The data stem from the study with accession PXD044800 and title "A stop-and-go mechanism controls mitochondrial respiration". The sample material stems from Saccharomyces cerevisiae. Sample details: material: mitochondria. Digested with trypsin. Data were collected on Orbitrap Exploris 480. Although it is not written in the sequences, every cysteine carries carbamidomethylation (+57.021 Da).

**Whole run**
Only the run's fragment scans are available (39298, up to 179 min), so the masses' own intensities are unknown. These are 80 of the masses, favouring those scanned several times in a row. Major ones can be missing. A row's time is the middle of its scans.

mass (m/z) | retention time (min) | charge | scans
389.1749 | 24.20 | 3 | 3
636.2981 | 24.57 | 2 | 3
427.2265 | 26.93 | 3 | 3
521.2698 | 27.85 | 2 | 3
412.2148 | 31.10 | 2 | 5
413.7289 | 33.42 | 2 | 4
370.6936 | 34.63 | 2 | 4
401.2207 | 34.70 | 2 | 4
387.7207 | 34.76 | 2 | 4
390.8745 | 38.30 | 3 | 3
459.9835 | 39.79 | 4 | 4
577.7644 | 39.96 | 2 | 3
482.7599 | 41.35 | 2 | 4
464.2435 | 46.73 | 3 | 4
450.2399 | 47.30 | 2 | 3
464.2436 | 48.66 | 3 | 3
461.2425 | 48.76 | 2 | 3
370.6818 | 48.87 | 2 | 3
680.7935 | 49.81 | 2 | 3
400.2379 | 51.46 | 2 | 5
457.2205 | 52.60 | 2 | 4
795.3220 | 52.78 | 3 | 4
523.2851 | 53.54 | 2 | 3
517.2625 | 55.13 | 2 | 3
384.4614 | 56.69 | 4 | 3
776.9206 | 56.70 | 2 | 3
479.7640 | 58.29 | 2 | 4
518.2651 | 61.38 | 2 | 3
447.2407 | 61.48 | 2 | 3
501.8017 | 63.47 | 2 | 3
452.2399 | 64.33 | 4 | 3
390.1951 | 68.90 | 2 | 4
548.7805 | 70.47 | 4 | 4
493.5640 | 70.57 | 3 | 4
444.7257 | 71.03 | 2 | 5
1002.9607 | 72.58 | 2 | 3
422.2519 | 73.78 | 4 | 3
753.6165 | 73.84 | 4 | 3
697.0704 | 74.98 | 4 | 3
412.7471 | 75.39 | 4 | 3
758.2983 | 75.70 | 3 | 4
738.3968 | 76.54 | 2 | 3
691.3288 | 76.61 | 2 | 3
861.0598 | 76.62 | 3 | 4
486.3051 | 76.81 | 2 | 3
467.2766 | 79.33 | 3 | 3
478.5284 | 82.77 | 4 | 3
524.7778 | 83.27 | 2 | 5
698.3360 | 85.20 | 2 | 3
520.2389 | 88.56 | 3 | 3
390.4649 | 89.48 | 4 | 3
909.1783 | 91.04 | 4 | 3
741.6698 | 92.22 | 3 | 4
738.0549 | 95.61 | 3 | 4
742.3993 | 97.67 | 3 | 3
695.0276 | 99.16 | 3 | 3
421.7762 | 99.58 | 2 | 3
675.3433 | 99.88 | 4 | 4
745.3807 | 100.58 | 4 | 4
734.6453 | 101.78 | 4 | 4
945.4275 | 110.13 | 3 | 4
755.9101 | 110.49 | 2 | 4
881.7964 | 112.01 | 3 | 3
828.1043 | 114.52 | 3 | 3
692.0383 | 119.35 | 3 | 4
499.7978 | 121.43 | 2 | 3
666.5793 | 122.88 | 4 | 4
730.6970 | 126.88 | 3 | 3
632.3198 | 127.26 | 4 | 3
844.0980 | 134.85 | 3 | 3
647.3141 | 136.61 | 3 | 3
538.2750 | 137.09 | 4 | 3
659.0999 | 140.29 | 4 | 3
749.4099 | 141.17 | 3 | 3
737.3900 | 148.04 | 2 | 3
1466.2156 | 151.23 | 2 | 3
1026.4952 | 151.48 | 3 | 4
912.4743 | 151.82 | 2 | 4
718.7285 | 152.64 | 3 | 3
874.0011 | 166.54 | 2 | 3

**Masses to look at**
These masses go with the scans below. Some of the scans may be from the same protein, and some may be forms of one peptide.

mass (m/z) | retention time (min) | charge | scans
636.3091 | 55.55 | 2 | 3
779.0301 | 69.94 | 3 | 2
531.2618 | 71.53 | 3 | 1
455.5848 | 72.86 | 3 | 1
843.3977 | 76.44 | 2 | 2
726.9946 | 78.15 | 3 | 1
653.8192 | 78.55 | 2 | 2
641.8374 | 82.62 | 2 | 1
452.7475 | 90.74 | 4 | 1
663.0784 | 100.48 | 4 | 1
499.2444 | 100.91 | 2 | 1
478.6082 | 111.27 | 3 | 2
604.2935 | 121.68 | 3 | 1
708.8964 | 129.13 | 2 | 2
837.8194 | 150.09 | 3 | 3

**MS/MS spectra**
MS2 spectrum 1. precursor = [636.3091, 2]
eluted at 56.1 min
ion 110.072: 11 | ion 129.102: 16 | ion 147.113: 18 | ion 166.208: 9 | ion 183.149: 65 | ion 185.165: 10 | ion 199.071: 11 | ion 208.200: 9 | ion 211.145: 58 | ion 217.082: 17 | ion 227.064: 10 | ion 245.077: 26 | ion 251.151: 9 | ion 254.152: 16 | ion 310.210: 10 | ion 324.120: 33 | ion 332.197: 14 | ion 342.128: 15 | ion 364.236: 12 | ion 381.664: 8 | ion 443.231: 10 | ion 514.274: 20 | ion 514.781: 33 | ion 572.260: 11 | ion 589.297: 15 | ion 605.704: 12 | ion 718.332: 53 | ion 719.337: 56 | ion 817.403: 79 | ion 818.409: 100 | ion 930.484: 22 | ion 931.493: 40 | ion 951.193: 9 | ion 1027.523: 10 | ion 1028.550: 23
Interpretation: EDPLVEEQNAK, 99%
From: COX3 mRNA-specific translational activator PET494 (PET494, P07390)
Peak labels:
m/z 147.113: y1
m/z 332.197: y3
m/z 589.297: y5
m/z 718.332: y6
m/z 817.403: y7
m/z 930.484: y8
m/z 1027.523: y9
m/z 514.274: y9 2+
m/z 245.077: b2
m/z 342.128: b3
m/z 129.102: y1-H2O
m/z 443.231: y4-NH3
m/z 572.260: y5-NH3
m/z 227.064: b2-H2O
m/z 324.120: b3-H2O
m/z 217.082: a2
m/z 183.149: internal-PL-CO
m/z 211.145: internal-PL
m/z 310.210: internal-PLV

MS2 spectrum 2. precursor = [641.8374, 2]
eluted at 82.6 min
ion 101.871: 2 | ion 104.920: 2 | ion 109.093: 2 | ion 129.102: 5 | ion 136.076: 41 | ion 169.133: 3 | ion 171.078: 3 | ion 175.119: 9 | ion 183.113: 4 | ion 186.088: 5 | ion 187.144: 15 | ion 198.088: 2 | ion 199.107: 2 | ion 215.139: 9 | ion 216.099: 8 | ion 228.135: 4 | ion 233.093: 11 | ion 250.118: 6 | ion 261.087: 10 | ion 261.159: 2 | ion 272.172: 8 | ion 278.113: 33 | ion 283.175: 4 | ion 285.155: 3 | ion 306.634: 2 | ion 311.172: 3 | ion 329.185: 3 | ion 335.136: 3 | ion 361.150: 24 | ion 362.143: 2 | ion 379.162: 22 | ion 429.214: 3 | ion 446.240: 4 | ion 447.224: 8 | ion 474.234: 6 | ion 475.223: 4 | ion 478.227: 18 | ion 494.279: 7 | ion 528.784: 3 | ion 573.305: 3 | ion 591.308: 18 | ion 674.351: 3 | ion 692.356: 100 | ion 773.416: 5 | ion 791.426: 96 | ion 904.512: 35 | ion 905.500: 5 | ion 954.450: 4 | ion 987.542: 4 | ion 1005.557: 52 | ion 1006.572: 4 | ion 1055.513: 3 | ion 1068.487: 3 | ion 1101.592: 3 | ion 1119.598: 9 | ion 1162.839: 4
Interpretation: YNTLVTISSER, 99%
From: COX3 mRNA-specific translational activator PET494 (PET494, P07390)
Peak labels:
m/z 175.119: y1
m/z 478.227: y4
m/z 791.426: y7
m/z 904.512: y8
m/z 1005.557: y9
m/z 1119.598: y10
m/z 278.113: b2
m/z 379.162: b3
m/z 591.308: b5
m/z 692.356: b6
m/z 773.416: y7-H2O
m/z 987.542: y9-H2O
m/z 494.279: y9-H2O 2+
m/z 1101.592: y10-H2O
m/z 261.087: b2-NH3
m/z 361.150: b3-H2O
m/z 474.234: b4-H2O
m/z 475.223: b4-NH3
m/z 573.305: b5-H2O
m/z 674.351: b6-H2O
m/z 250.118: a2
m/z 187.144: internal-TL-CO
m/z 198.088: internal-NT-H2O
m/z 215.139: internal-TL
m/z 216.099: internal-NT
m/z 136.076: immonium Y

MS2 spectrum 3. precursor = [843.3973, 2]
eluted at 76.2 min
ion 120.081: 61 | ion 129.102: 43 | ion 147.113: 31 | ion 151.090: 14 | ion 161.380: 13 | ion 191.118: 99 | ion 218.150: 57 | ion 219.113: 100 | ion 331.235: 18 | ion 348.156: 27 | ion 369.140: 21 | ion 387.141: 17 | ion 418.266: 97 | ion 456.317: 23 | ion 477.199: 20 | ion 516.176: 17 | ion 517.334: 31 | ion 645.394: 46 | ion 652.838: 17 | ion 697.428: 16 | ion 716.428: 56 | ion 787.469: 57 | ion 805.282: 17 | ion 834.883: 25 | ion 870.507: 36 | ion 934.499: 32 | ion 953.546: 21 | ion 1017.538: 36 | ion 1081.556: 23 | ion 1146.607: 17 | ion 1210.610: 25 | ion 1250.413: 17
Interpretation: AFEEQM[+15.9949]M[+15.9949]AAQVSLAK, 99%
From: COX3 mRNA-specific translational activator PET494 (PET494, P07390)
Peak labels:
m/z 147.113: y1
m/z 218.150: y2
m/z 331.235: y3
m/z 418.266: y4
m/z 517.334: y5
m/z 645.394: y6
m/z 716.428: y7
m/z 787.469: y8
m/z 934.499: y9
m/z 219.113: b2
m/z 348.156: b3
m/z 477.199: b4
m/z 129.102: y1-H2O
m/z 870.507: y9-CH4SO
m/z 1017.538: y10-CH4SO
m/z 191.118: a2
m/z 834.883: p-NH3 2+
m/z 120.081: immonium F

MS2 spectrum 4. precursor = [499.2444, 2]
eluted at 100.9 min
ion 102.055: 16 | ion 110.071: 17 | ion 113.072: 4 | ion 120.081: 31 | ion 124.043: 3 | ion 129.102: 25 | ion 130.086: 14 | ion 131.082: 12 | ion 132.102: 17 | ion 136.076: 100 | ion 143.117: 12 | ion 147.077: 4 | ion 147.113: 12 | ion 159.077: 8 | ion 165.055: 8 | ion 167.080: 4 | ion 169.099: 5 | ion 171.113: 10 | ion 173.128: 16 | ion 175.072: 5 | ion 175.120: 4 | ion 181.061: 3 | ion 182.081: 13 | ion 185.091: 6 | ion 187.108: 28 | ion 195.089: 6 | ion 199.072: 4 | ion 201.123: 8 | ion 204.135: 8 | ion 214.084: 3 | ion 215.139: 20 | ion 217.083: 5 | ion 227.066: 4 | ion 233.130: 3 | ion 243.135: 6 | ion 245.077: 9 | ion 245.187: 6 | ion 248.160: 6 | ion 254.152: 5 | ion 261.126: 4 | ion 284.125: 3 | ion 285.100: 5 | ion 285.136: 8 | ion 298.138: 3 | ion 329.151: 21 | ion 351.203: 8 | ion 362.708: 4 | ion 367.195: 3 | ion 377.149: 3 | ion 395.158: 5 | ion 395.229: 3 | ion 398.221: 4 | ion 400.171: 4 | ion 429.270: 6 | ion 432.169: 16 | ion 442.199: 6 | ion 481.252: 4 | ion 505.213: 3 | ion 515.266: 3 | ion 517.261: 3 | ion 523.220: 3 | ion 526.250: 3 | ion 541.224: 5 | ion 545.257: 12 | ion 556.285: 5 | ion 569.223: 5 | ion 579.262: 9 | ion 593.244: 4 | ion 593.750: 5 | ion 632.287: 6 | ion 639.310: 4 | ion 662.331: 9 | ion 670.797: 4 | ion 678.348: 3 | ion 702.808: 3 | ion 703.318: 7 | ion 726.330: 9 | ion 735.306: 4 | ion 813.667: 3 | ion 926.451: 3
Interpretation: ASIFHM[+15.9949]LY, 95%
From: COX3 mRNA-specific translational activator PET494 (PET494, P07390)
Peak labels:
m/z 182.081: y1
m/z 442.199: y3
m/z 579.262: y4
m/z 726.330: y5
m/z 926.451: y7
m/z 159.077: b2
m/z 556.285: b5
m/z 703.318: b6
m/z 662.331: y5-CH4SO
m/z 254.152: b3-H2O
m/z 131.082: a2
m/z 398.221: internal-IFH
m/z 432.169: internal-FHM[+15.9949]
m/z 545.257: internal-IFHM[+15.9949]
m/z 110.071: immonium H
m/z 120.081: immonium F
m/z 136.076: immonium Y

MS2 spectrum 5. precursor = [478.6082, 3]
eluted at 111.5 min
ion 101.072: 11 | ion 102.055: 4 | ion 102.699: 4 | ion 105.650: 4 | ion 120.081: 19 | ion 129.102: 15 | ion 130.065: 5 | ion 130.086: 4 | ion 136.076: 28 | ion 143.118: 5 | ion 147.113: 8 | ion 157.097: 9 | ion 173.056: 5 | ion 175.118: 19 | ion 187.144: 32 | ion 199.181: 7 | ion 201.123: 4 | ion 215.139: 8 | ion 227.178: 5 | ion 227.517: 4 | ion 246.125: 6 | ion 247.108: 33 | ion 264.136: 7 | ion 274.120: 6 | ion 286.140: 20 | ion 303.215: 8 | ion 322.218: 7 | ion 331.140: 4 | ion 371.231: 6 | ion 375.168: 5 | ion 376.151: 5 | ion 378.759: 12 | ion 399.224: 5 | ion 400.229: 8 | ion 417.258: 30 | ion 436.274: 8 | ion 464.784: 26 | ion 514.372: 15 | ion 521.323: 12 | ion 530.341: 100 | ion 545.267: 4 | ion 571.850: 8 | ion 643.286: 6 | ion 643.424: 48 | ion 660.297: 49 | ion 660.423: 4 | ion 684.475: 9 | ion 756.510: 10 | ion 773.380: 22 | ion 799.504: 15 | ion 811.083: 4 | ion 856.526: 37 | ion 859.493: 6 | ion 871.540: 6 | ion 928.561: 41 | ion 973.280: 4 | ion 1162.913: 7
Interpretation: QYTLGDLILNKR, 99%
From: COX3 mRNA-specific translational activator PET494 (PET494, P07390)
Peak labels:
m/z 175.118: y1
m/z 303.215: y2
m/z 417.258: y3
m/z 530.341: y4
m/z 643.424: y5
m/z 322.218: y5 2+
m/z 756.510: y6
m/z 378.759: y6 2+
m/z 871.540: y7
m/z 436.274: y7 2+
m/z 928.561: y8
m/z 464.784: y8 2+
m/z 521.323: y9 2+
m/z 571.850: y10 2+
m/z 400.229: y3-NH3
m/z 274.120: b2-H2O
m/z 375.168: b3-H2O
m/z 376.151: b3-NH3
m/z 660.297: b6-H2O
m/z 773.380: b7-H2O
m/z 101.072: a1
m/z 264.136: a2
m/z 173.056: internal-GD
m/z 187.144: internal-TL-CO
m/z 199.181: internal-LI-CO
m/z 215.139: internal-TL
m/z 227.178: internal-LI
m/z 286.140: internal-LGD
m/z 399.224: internal-LGDL
m/z 136.076: immonium Y

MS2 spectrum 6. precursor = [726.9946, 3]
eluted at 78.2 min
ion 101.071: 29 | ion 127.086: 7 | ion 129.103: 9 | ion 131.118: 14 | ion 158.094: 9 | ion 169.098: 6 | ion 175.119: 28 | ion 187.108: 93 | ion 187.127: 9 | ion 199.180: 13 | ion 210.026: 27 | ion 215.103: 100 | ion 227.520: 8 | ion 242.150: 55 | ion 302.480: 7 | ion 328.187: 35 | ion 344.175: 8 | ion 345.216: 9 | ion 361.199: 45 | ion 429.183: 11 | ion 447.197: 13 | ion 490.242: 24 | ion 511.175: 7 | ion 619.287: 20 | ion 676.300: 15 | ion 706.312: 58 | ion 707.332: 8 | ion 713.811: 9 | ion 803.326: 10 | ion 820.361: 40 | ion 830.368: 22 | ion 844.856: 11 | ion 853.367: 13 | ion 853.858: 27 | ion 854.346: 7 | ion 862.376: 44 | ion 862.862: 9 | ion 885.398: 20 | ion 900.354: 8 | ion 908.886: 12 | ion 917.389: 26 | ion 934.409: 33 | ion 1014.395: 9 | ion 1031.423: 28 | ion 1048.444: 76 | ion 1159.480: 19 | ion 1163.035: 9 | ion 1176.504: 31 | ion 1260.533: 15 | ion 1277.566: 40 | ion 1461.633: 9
Interpretation: DVIQPTTM[+15.9949]TQNNNSEEWR, 99%
From: COX3 mRNA-specific translational activator PET494 (PET494, P07390)
Peak labels:
m/z 175.119: y1
m/z 361.199: y2
m/z 490.242: y3
m/z 619.287: y4
m/z 706.312: y5
m/z 820.361: y6
m/z 934.409: y7
m/z 1048.444: y8
m/z 1176.504: y9
m/z 1277.566: y10
m/z 862.376: y14 2+
m/z 215.103: b2
m/z 328.187: b3
m/z 158.094: y1-NH3
m/z 344.175: y2-NH3
m/z 803.326: y6-NH3
m/z 917.389: y7-NH3
m/z 1031.423: y8-NH3
m/z 1159.480: y9-NH3
m/z 1260.533: y10-NH3
m/z 1461.633: y12-CH4SO
m/z 830.368: y14-CH4SO 2+
m/z 853.367: y14-H2O 2+
m/z 853.858: y14-NH3 2+
m/z 885.398: b8-NH3
m/z 187.108: a2
m/z 242.150: internal-IQ
m/z 676.300: internal-PTTM[+15.9949]TQ
m/z 101.071: immonium Q

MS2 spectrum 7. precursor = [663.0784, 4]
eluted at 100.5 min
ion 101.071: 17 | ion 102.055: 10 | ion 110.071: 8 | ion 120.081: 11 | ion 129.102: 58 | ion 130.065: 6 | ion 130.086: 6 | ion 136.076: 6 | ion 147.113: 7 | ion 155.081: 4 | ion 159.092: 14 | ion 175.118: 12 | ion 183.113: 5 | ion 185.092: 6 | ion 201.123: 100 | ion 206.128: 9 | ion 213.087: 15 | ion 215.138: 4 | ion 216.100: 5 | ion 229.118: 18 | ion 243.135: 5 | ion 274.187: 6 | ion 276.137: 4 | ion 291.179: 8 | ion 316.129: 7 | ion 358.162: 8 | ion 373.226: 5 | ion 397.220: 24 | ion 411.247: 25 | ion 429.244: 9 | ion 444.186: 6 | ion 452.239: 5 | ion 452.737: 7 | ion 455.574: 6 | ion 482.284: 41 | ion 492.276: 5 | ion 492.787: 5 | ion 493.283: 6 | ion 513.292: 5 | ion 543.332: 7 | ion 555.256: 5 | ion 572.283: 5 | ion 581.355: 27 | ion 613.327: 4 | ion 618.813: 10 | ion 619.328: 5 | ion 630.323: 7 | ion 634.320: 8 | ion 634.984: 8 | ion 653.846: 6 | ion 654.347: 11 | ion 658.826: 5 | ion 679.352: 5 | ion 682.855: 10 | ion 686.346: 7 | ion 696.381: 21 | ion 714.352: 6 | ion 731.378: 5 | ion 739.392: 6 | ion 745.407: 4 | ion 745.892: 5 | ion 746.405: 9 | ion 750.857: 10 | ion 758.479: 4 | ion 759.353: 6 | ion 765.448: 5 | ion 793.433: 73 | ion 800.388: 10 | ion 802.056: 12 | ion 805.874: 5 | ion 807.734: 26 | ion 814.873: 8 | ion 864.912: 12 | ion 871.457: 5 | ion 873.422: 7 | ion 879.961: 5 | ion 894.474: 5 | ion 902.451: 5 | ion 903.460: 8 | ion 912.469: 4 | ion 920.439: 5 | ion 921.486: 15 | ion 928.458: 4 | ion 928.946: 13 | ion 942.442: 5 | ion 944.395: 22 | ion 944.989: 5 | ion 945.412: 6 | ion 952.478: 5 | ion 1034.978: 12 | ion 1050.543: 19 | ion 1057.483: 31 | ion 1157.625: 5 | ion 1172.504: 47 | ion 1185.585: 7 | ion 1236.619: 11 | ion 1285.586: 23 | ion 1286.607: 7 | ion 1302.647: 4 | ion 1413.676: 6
Interpretation: DIELRGEEDDIKWEQPDVAHVR, 99%
From: COX3 mRNA-specific translational activator PET494 (PET494, P07390)
Peak labels:
m/z 175.118: y1
m/z 274.187: y2
m/z 411.247: y3
m/z 206.128: y3 2+
m/z 482.284: y4
m/z 581.355: y5
m/z 291.179: y5 2+
m/z 696.381: y6
m/z 793.433: y7
m/z 397.220: y7 2+
m/z 921.486: y8
m/z 1050.543: y9
m/z 1236.619: y10
m/z 618.813: y10 2+
m/z 682.855: y11 2+
m/z 455.574: y11 3+
m/z 739.392: y12 2+
m/z 807.734: y20 3+
m/z 634.320: y21 4+
m/z 229.118: b2
m/z 358.162: b3
m/z 942.442: b8
m/z 1057.483: b9
m/z 1172.504: b10
m/z 1285.586: b11
m/z 1413.676: b12
m/z 800.388: b13 2+
m/z 864.912: b14 2+
m/z 928.946: b15 2+
m/z 1034.978: b17 2+
m/z 679.352: y6-NH3
m/z 452.239: y8-H2O 2+
m/z 452.737: y8-NH3 2+
m/z 920.439: b15-NH3 2+
m/z 201.123: a2
m/z 658.826: p-NH3 4+
m/z 185.092: internal-PD-CO
m/z 213.087: internal-PD
m/z 215.138: internal-IE-CO
m/z 243.135: internal-IE
m/z 316.129: internal-WE
m/z 444.186: internal-WEQ
m/z 572.283: internal-KWEQ
m/z 101.071: immonium Q
m/z 102.055: immonium E
m/z 110.071: immonium H
m/z 159.092: immonium W

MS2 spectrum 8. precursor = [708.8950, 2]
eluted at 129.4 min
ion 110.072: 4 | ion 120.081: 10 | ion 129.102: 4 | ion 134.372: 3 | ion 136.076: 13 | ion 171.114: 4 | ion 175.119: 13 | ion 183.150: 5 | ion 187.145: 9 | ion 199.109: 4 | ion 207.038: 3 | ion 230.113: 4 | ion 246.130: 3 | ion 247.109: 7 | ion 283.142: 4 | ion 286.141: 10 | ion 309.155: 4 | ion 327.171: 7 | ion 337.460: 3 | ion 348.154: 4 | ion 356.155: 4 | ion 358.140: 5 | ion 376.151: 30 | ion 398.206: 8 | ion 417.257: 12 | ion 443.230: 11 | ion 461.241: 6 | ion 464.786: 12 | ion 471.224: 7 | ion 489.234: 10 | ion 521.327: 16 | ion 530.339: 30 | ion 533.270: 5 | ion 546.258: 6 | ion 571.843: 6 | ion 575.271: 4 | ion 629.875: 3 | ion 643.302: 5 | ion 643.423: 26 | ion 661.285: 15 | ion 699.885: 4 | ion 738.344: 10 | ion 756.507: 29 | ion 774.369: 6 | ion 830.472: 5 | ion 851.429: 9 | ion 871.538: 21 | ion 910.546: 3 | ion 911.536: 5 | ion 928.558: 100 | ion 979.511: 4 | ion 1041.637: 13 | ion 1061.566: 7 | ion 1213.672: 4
Compared with scan 5, the neutral mass is about 17.03 Da lighter. Shared peaks include scan 5's y4, y5, y6, y7, y8, y8 2+, y9 2+ and y10 2+.
Interpretation: [-17.0265]-QYTLGDLILNKR, 99%
From: COX3 mRNA-specific translational activator PET494 (PET494, P07390)
Peak labels:
m/z 175.119: y1
m/z 417.257: y3
m/z 530.339: y4
m/z 643.423: y5
m/z 756.507: y6
m/z 871.538: y7
m/z 928.558: y8
m/z 464.786: y8 2+
m/z 1041.637: y9
m/z 521.327: y9 2+
m/z 571.843: y10 2+
m/z 376.151: b3
m/z 489.234: b4
m/z 546.258: b5
m/z 661.285: b6
m/z 774.369: b7
m/z 910.546: y8-H2O
m/z 911.536: y8-NH3
m/z 358.140: b3-H2O
m/z 471.224: b4-H2O
m/z 247.109: a2
m/z 348.154: a3
m/z 461.241: a4
m/z 699.885: p-H2O 2+
m/z 171.114: internal-LG
m/z 286.141: internal-LGD
m/z 136.076: immonium Y

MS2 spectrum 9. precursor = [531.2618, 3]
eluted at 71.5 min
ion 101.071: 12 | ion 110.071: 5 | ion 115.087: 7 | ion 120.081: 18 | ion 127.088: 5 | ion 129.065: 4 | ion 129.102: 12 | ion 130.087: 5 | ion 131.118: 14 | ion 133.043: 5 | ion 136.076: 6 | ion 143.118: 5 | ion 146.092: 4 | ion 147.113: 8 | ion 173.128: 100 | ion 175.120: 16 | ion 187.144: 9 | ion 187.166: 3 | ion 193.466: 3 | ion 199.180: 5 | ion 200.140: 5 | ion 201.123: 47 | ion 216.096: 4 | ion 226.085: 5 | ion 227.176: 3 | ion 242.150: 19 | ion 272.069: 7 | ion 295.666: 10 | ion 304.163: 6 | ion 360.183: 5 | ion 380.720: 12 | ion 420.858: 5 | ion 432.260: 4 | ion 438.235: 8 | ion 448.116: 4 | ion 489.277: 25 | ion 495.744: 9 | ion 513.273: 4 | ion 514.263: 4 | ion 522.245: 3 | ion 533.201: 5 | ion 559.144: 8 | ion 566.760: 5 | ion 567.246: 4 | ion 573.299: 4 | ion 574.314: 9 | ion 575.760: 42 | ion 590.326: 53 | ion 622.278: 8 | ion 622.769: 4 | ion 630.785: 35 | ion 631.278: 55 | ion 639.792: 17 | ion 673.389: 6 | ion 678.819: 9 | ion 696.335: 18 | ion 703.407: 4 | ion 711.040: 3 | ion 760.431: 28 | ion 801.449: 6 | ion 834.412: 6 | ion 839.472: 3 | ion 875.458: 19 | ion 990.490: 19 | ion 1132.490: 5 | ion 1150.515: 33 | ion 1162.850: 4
Interpretation: SLLQCDDGITGKER, 99%
From: Mitochondrial import inner membrane translocase subunit TIM21 (TIM21, P53220)
Peak labels:
m/z 175.120: y1
m/z 304.163: y2
m/z 432.260: y3
m/z 489.277: y4
m/z 590.326: y5
m/z 295.666: y5 2+
m/z 703.407: y6
m/z 760.431: y7
m/z 380.720: y7 2+
m/z 875.458: y8
m/z 438.235: y8 2+
m/z 990.490: y9
m/z 495.744: y9 2+
m/z 1150.515: y10
m/z 575.760: y10 2+
m/z 639.792: y11 2+
m/z 696.335: y12 2+
m/z 201.123: b2
m/z 573.299: y5-NH3
m/z 1132.490: y10-H2O
m/z 566.760: y10-H2O 2+
m/z 567.246: y10-NH3 2+
m/z 630.785: y11-H2O 2+
m/z 631.278: y11-NH3 2+
m/z 173.128: a2
m/z 199.180: internal-LL-CO
m/z 227.176: internal-LL
m/z 242.150: internal-LQ
m/z 448.116: internal-CDDG
m/z 101.071: immonium Q
m/z 133.043: immonium C(cam)

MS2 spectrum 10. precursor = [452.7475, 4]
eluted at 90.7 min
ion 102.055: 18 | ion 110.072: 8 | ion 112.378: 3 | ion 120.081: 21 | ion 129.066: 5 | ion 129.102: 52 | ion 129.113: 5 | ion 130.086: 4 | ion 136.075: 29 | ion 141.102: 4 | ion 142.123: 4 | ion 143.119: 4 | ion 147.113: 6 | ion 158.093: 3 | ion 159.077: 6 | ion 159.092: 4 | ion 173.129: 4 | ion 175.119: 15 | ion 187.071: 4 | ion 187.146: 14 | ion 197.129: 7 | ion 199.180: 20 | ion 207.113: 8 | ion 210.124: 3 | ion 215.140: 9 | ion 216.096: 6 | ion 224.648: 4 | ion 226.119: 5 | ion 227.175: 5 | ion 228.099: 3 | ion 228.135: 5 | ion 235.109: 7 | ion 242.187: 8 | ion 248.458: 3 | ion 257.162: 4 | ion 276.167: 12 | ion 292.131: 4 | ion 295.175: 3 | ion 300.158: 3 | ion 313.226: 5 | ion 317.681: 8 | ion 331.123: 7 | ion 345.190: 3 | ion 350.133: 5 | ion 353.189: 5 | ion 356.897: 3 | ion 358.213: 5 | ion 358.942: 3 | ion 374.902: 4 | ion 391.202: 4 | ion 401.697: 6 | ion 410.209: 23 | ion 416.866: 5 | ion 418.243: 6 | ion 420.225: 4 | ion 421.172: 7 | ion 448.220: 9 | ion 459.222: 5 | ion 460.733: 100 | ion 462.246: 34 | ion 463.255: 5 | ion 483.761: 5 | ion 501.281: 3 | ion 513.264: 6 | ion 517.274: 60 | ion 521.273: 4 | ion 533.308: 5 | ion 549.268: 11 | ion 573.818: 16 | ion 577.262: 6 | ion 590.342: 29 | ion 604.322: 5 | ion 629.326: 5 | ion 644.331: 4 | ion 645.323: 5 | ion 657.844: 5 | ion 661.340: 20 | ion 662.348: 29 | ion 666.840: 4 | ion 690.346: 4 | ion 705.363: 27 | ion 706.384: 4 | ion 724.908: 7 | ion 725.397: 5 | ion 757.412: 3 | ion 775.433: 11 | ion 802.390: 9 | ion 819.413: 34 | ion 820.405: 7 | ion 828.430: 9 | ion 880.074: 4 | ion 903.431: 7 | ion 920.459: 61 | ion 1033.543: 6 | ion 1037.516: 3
Interpretation: LKAYGELITNDKWTR, 98%
From: Mitochondrial import inner membrane translocase subunit TIM21 (TIM21, P53220)
Peak labels:
m/z 175.119: y1
m/z 276.167: y2
m/z 462.246: y3
m/z 590.342: y4
m/z 705.363: y5
m/z 353.189: y5 2+
m/z 819.413: y6
m/z 410.209: y6 2+
m/z 920.459: y7
m/z 460.733: y7 2+
m/z 1033.543: y8
m/z 517.274: y8 2+
m/z 345.190: y8 3+
m/z 573.818: y9 2+
m/z 666.840: y11 2+
m/z 242.187: b2
m/z 313.226: b3
m/z 533.308: b5
m/z 662.348: b6
m/z 775.433: b7
m/z 158.093: y1-NH3
m/z 802.390: y6-NH3
m/z 401.697: y6-NH3 2+
m/z 903.431: y7-NH3
m/z 629.326: y10-H2O 2+
m/z 657.844: y11-H2O 2+
m/z 644.331: b6-H2O
m/z 645.323: b6-NH3
m/z 159.077: internal-GE-CO
m/z 187.071: internal-GE
m/z 187.146: internal-IT-CO
m/z 197.129: internal-IT-H2O
m/z 199.180: internal-LI-CO
m/z 207.113: internal-AY-CO
m/z 215.140: internal-IT
m/z 216.096: internal-TN
m/z 227.175: internal-LI
m/z 235.109: internal-AY
m/z 292.131: internal-AYG
m/z 300.158: internal-GEL
m/z 331.123: internal-TND
m/z 350.133: internal-YGE
m/z 420.225: internal-KAYG
m/z 421.172: internal-AYGE
m/z 459.222: internal-TNDK
m/z 102.055: immonium E
m/z 129.113: immonium R
m/z 136.075: immonium Y
m/z 159.092: immonium W

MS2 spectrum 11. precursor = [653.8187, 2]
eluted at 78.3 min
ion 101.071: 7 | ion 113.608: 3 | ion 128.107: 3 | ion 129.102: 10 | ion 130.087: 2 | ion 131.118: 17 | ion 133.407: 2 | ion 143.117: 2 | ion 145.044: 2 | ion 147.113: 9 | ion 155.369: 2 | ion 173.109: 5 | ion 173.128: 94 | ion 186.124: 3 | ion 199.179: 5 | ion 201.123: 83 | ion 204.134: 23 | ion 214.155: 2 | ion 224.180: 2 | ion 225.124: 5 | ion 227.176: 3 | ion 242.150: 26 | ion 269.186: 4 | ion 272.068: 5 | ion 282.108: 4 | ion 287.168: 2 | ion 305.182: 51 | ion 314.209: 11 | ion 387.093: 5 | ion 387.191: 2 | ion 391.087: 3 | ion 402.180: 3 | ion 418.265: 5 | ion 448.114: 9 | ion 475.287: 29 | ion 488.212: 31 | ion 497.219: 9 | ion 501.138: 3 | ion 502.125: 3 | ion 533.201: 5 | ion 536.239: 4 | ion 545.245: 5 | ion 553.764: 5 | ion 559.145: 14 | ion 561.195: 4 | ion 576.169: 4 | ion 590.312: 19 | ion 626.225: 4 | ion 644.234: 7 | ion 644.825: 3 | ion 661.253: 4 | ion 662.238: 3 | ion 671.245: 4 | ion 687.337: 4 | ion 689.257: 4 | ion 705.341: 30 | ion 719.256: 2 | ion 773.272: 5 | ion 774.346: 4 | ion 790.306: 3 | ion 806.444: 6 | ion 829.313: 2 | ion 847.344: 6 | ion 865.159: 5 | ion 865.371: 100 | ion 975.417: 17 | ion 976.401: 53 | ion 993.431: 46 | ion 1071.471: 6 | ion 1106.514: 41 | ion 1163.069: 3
Against scan 9, this peptide measures about 285.14 Da lighter. Recurring here: that scan's b2. Shifted by that mass: that scan's y4 to 204.134 (y2 here), y5 to 305.182 (y3 here), y6 to 418.265 (y4 here), y7 to 475.287 (y5 here), y8 to 590.312 (y6 here).
Interpretation: SLLQCDDGITGK, 99%
From: Mitochondrial import inner membrane translocase subunit TIM21 (TIM21, P53220)
Peak labels:
m/z 147.113: y1
m/z 204.134: y2
m/z 305.182: y3
m/z 418.265: y4
m/z 475.287: y5
m/z 590.312: y6
m/z 705.341: y7
m/z 865.371: y8
m/z 993.431: y9
m/z 497.219: y9 2+
m/z 1106.514: y10
m/z 553.764: y10 2+
m/z 201.123: b2
m/z 314.209: b3
m/z 129.102: y1-H2O
m/z 130.087: y1-NH3
m/z 186.124: y2-H2O
m/z 287.168: y3-H2O
m/z 687.337: y7-H2O
m/z 975.417: y9-H2O
m/z 976.401: y9-NH3
m/z 488.212: y9-H2O 2+
m/z 545.245: y10-NH3 2+
m/z 173.128: a2
m/z 199.179: internal-LL-CO
m/z 214.155: internal-LQ-CO
m/z 227.176: internal-LL
m/z 242.150: internal-LQ
m/z 402.180: internal-LQC
m/z 448.114: internal-CDDG
m/z 101.071: immonium Q

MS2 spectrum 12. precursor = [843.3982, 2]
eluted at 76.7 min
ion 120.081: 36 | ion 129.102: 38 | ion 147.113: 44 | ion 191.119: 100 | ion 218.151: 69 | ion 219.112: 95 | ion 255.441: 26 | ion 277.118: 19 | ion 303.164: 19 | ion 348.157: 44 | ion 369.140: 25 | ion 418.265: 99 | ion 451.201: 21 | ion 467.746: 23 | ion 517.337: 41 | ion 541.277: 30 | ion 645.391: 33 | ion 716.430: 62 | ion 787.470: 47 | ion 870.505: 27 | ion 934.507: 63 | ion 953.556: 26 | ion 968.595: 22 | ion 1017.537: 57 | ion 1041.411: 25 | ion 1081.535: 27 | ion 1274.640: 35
Same precursor as scan 3. Shared peaks include that scan's y1, y2, y4, y5, y6, y7, y8 and y9.
Interpretation: AFEEQM[+15.9949]M[+15.9949]AAQVSLAK, 99%
From: COX3 mRNA-specific translational activator PET494 (PET494, P07390)
Peak labels:
m/z 147.113: y1
m/z 218.151: y2
m/z 418.265: y4
m/z 517.337: y5
m/z 645.391: y6
m/z 716.430: y7
m/z 787.470: y8
m/z 934.507: y9
m/z 467.746: y9 2+
m/z 1081.535: y10
m/z 541.277: y10 2+
m/z 219.112: b2
m/z 348.157: b3
m/z 1041.411: b9
m/z 129.102: y1-H2O
m/z 870.505: y9-CH4SO
m/z 1017.537: y10-CH4SO
m/z 1274.640: y12-CH4SO
m/z 191.119: a2
m/z 277.118: internal-FE
m/z 120.081: immonium F

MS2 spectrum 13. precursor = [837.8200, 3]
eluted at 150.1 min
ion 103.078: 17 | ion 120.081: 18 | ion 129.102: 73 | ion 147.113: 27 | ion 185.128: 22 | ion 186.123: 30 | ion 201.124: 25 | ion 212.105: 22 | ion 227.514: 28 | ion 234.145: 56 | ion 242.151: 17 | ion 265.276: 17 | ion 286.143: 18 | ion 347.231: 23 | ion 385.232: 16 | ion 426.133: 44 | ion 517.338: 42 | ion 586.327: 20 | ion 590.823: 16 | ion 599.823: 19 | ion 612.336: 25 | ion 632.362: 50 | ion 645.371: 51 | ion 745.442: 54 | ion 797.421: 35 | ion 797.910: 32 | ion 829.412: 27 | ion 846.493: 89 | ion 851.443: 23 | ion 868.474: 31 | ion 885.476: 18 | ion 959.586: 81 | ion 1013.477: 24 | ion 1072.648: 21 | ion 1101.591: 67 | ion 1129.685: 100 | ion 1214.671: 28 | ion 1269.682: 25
Interpretation: GKPNSTVLATTAGALGLLTLDGIISK, 99%
From: Mitochondrial outer membrane protein OM14 (OM14, P38325)
Peak labels:
m/z 147.113: y1
m/z 234.145: y2
m/z 347.231: y3
m/z 517.338: y5
m/z 632.362: y6
m/z 745.442: y7
m/z 846.493: y8
m/z 959.586: y9
m/z 1072.648: y10
m/z 1129.685: y11
m/z 186.123: b2
m/z 868.474: b9
m/z 599.823: b13 2+
m/z 1269.682: b14
m/z 129.102: y1-H2O
m/z 590.823: b13-H2O 2+
m/z 185.128: internal-LA
m/z 201.124: internal-TV
m/z 212.105: internal-PN
m/z 242.151: internal-GAL
m/z 612.336: internal-PNSTVL

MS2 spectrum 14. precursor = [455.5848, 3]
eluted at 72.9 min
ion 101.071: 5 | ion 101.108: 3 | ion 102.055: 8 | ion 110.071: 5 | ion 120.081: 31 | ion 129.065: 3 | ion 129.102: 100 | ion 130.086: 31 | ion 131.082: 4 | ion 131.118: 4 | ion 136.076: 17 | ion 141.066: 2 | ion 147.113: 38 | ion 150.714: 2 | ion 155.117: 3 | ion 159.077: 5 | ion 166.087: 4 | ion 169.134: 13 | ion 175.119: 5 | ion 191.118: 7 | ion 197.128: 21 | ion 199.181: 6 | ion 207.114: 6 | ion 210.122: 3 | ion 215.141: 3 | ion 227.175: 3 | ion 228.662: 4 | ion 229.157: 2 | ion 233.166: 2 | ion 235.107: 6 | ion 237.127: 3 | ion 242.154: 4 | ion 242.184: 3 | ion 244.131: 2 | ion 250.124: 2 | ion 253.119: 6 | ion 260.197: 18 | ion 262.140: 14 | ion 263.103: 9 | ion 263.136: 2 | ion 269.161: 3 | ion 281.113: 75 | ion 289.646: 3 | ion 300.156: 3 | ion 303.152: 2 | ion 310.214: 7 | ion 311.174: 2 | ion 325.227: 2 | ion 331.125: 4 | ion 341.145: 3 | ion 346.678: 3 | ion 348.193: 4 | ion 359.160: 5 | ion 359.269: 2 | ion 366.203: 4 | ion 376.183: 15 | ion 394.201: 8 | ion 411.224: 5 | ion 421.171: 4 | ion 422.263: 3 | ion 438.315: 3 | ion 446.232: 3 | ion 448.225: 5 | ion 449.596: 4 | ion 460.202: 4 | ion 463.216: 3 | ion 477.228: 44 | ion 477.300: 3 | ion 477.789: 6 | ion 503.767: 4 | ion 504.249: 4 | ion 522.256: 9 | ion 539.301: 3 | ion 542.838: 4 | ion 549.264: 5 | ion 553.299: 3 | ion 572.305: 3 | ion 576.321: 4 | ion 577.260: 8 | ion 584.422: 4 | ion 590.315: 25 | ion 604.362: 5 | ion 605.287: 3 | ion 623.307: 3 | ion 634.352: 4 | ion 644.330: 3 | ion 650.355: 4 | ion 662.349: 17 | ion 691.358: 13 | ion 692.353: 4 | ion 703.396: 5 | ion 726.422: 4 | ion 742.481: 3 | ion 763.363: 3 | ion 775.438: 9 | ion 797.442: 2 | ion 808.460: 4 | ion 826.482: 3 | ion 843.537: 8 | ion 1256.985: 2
Relative to scan 10, the neutral mass is about 443.23 Da lighter. Shared peaks include that scan's b2, b6 and b7. Moved by the same mass: scan 10's y4 to 147.113 (y1 here), y5 to 262.140 (y2 here), y6 to 376.183 (y3 here), y7 to 477.228 (y4 here), y8 to 590.315 (y5 here).
Interpretation: LKAYGELITNDK, 98%
From: Mitochondrial import inner membrane translocase subunit TIM21 (TIM21, P53220)
Peak labels:
m/z 147.113: y1
m/z 262.140: y2
m/z 376.183: y3
m/z 477.228: y4
m/z 590.315: y5
m/z 703.396: y6
m/z 242.184: b2
m/z 662.349: b6
m/z 775.438: b7
m/z 129.102: y1-H2O
m/z 130.086: y1-NH3
m/z 244.131: y2-H2O
m/z 359.160: y3-NH3
m/z 460.202: y4-NH3
m/z 572.305: y5-H2O
m/z 644.330: b6-H2O
m/z 634.352: a6
m/z 300.156: internal-GEL
m/z 331.125: internal-TND
m/z 421.171: internal-AYGE
m/z 463.216: internal-YGEL
m/z 101.108: immonium K
m/z 102.055: immonium E
m/z 136.076: immonium Y

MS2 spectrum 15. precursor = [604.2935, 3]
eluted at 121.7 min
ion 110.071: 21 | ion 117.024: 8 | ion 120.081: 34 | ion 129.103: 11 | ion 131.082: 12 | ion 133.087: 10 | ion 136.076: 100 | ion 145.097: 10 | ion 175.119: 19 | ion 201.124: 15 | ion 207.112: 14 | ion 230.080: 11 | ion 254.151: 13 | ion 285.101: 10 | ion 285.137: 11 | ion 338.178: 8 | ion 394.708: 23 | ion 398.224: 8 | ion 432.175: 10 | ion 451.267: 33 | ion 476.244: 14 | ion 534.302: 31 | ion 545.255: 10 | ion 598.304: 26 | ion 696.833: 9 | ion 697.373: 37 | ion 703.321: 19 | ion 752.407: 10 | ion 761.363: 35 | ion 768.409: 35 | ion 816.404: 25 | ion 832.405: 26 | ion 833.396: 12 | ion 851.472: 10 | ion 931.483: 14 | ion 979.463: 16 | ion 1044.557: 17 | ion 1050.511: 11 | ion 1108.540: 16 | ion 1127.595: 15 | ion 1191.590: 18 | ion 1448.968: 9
Interpretation: ASIFHM[+15.9949]LYAYM[+15.9949]LYR, 99%
From: COX3 mRNA-specific translational activator PET494 (PET494, P07390)
Peak labels:
m/z 175.119: y1
m/z 338.178: y2
m/z 451.267: y3
m/z 598.304: y4
m/z 761.363: y5
m/z 832.405: y6
m/z 1108.540: y8
m/z 696.833: y10 2+
m/z 703.321: b6
m/z 816.404: b7
m/z 979.463: b8
m/z 1050.511: b9
m/z 534.302: y4-CH4SO
m/z 768.409: y6-CH4SO
m/z 1044.557: y8-CH4SO
m/z 1191.590: y9-CH4SO
m/z 254.151: b3-H2O
m/z 752.407: b7-CH4SO
m/z 131.082: a2
m/z 201.124: internal-SI
m/z 285.101: internal-HM[+15.9949]
m/z 285.137: internal-FH
m/z 545.255: internal-IFHM[+15.9949]
m/z 110.071: immonium H
m/z 120.081: immonium F
m/z 136.076: immonium Y

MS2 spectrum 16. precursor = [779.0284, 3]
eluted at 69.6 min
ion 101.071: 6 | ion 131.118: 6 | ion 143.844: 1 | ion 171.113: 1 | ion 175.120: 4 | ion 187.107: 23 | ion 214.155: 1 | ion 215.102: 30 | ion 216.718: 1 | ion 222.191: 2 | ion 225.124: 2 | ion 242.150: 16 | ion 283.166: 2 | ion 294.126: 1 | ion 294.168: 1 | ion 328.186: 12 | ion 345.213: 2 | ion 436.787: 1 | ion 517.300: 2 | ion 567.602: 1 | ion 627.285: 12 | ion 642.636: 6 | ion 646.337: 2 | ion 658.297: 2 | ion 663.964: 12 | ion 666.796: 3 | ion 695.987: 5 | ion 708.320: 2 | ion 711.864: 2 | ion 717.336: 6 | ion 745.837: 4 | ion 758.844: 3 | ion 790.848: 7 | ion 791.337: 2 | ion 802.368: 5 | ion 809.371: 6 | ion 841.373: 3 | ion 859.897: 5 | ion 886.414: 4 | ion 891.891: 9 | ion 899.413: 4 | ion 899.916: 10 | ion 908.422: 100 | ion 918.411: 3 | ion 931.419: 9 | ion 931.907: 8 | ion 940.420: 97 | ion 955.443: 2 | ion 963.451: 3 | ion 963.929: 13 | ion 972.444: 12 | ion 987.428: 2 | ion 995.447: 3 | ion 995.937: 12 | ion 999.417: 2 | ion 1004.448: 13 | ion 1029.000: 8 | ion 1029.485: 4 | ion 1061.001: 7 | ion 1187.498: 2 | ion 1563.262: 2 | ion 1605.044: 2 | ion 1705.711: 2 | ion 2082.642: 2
Against scan 6, the neutral mass is about 156.10 Da heavier. Recurring here: scan 6's b2, b3 and y1. Shifted by that mass, divided by the ion's charge: scan 6's y2 to 517.300 (y3 here), y3 to 646.337 (y4 here), y14 2+ to 940.420 (y15 2+ here).
Interpretation: DVIQPTTM[+15.9949]TQNNNSEEWRR, 99%
From: COX3 mRNA-specific translational activator PET494 (PET494, P07390)
Peak labels:
m/z 175.120: y1
m/z 517.300: y3
m/z 646.337: y4
m/z 666.796: y10 2+
m/z 717.336: y11 2+
m/z 790.848: y12 2+
m/z 841.373: y13 2+
m/z 891.891: y14 2+
m/z 940.420: y15 2+
m/z 1004.448: y16 2+
m/z 1061.001: y17 2+
m/z 215.102: b2
m/z 328.186: b3
m/z 1187.498: y9-NH3
m/z 658.297: y10-NH3 2+
m/z 708.320: y11-H2O 2+
m/z 758.844: y12-CH4SO 2+
m/z 809.371: y13-CH4SO 2+
m/z 859.897: y14-CH4SO 2+
m/z 908.422: y15-CH4SO 2+
m/z 931.419: y15-H2O 2+
m/z 931.907: y15-NH3 2+
m/z 972.444: y16-CH4SO 2+
m/z 995.447: y16-H2O 2+
m/z 995.937: y16-NH3 2+
m/z 187.107: a2
m/z 214.155: internal-IQ-CO
m/z 242.150: internal-IQ
m/z 101.071: immonium Q

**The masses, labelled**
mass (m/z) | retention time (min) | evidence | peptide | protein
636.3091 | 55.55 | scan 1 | EDPLVEEQNAK | PET494
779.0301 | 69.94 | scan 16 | DVIQPTTM[+15.9949]TQNNNSEEWRR | PET494
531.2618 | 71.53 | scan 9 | SLLQCDDGITGKER | TIM21
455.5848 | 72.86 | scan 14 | LKAYGELITNDK | TIM21
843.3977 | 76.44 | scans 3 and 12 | AFEEQM[+15.9949]M[+15.9949]AAQVSLAK | PET494
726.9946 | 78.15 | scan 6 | DVIQPTTM[+15.9949]TQNNNSEEWR | PET494
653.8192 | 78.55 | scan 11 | SLLQCDDGITGK | TIM21
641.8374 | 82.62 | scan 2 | YNTLVTISSER | PET494
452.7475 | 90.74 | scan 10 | LKAYGELITNDKWTR | TIM21
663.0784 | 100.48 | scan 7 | DIELRGEEDDIKWEQPDVAHVR | PET494
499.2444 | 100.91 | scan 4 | ASIFHM[+15.9949]LY | PET494
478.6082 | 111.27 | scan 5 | QYTLGDLILNKR | PET494
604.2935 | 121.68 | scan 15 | ASIFHM[+15.9949]LYAYM[+15.9949]LYR | PET494
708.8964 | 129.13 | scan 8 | [-17.0265]-QYTLGDLILNKR | PET494
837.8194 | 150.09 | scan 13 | GKPNSTVLATTAGALGLLTLDGIISK | OM14

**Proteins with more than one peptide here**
- Scans 1, 2, 3, 4, 5, 6, 7, 8, 12, 15 and 16: 9 peptides of COX3 mRNA-specific translational activator PET494 (PET494, P07390). These scans cover residues 90-115, 130-162, 169-180 and 193-225 of its 489 residues.
- Scans 9, 10, 11 and 14: 4 peptides of Mitochondrial import inner membrane translocase subunit TIM21 (TIM21, P53220). These scans cover residues 124-152 of its 239 residues.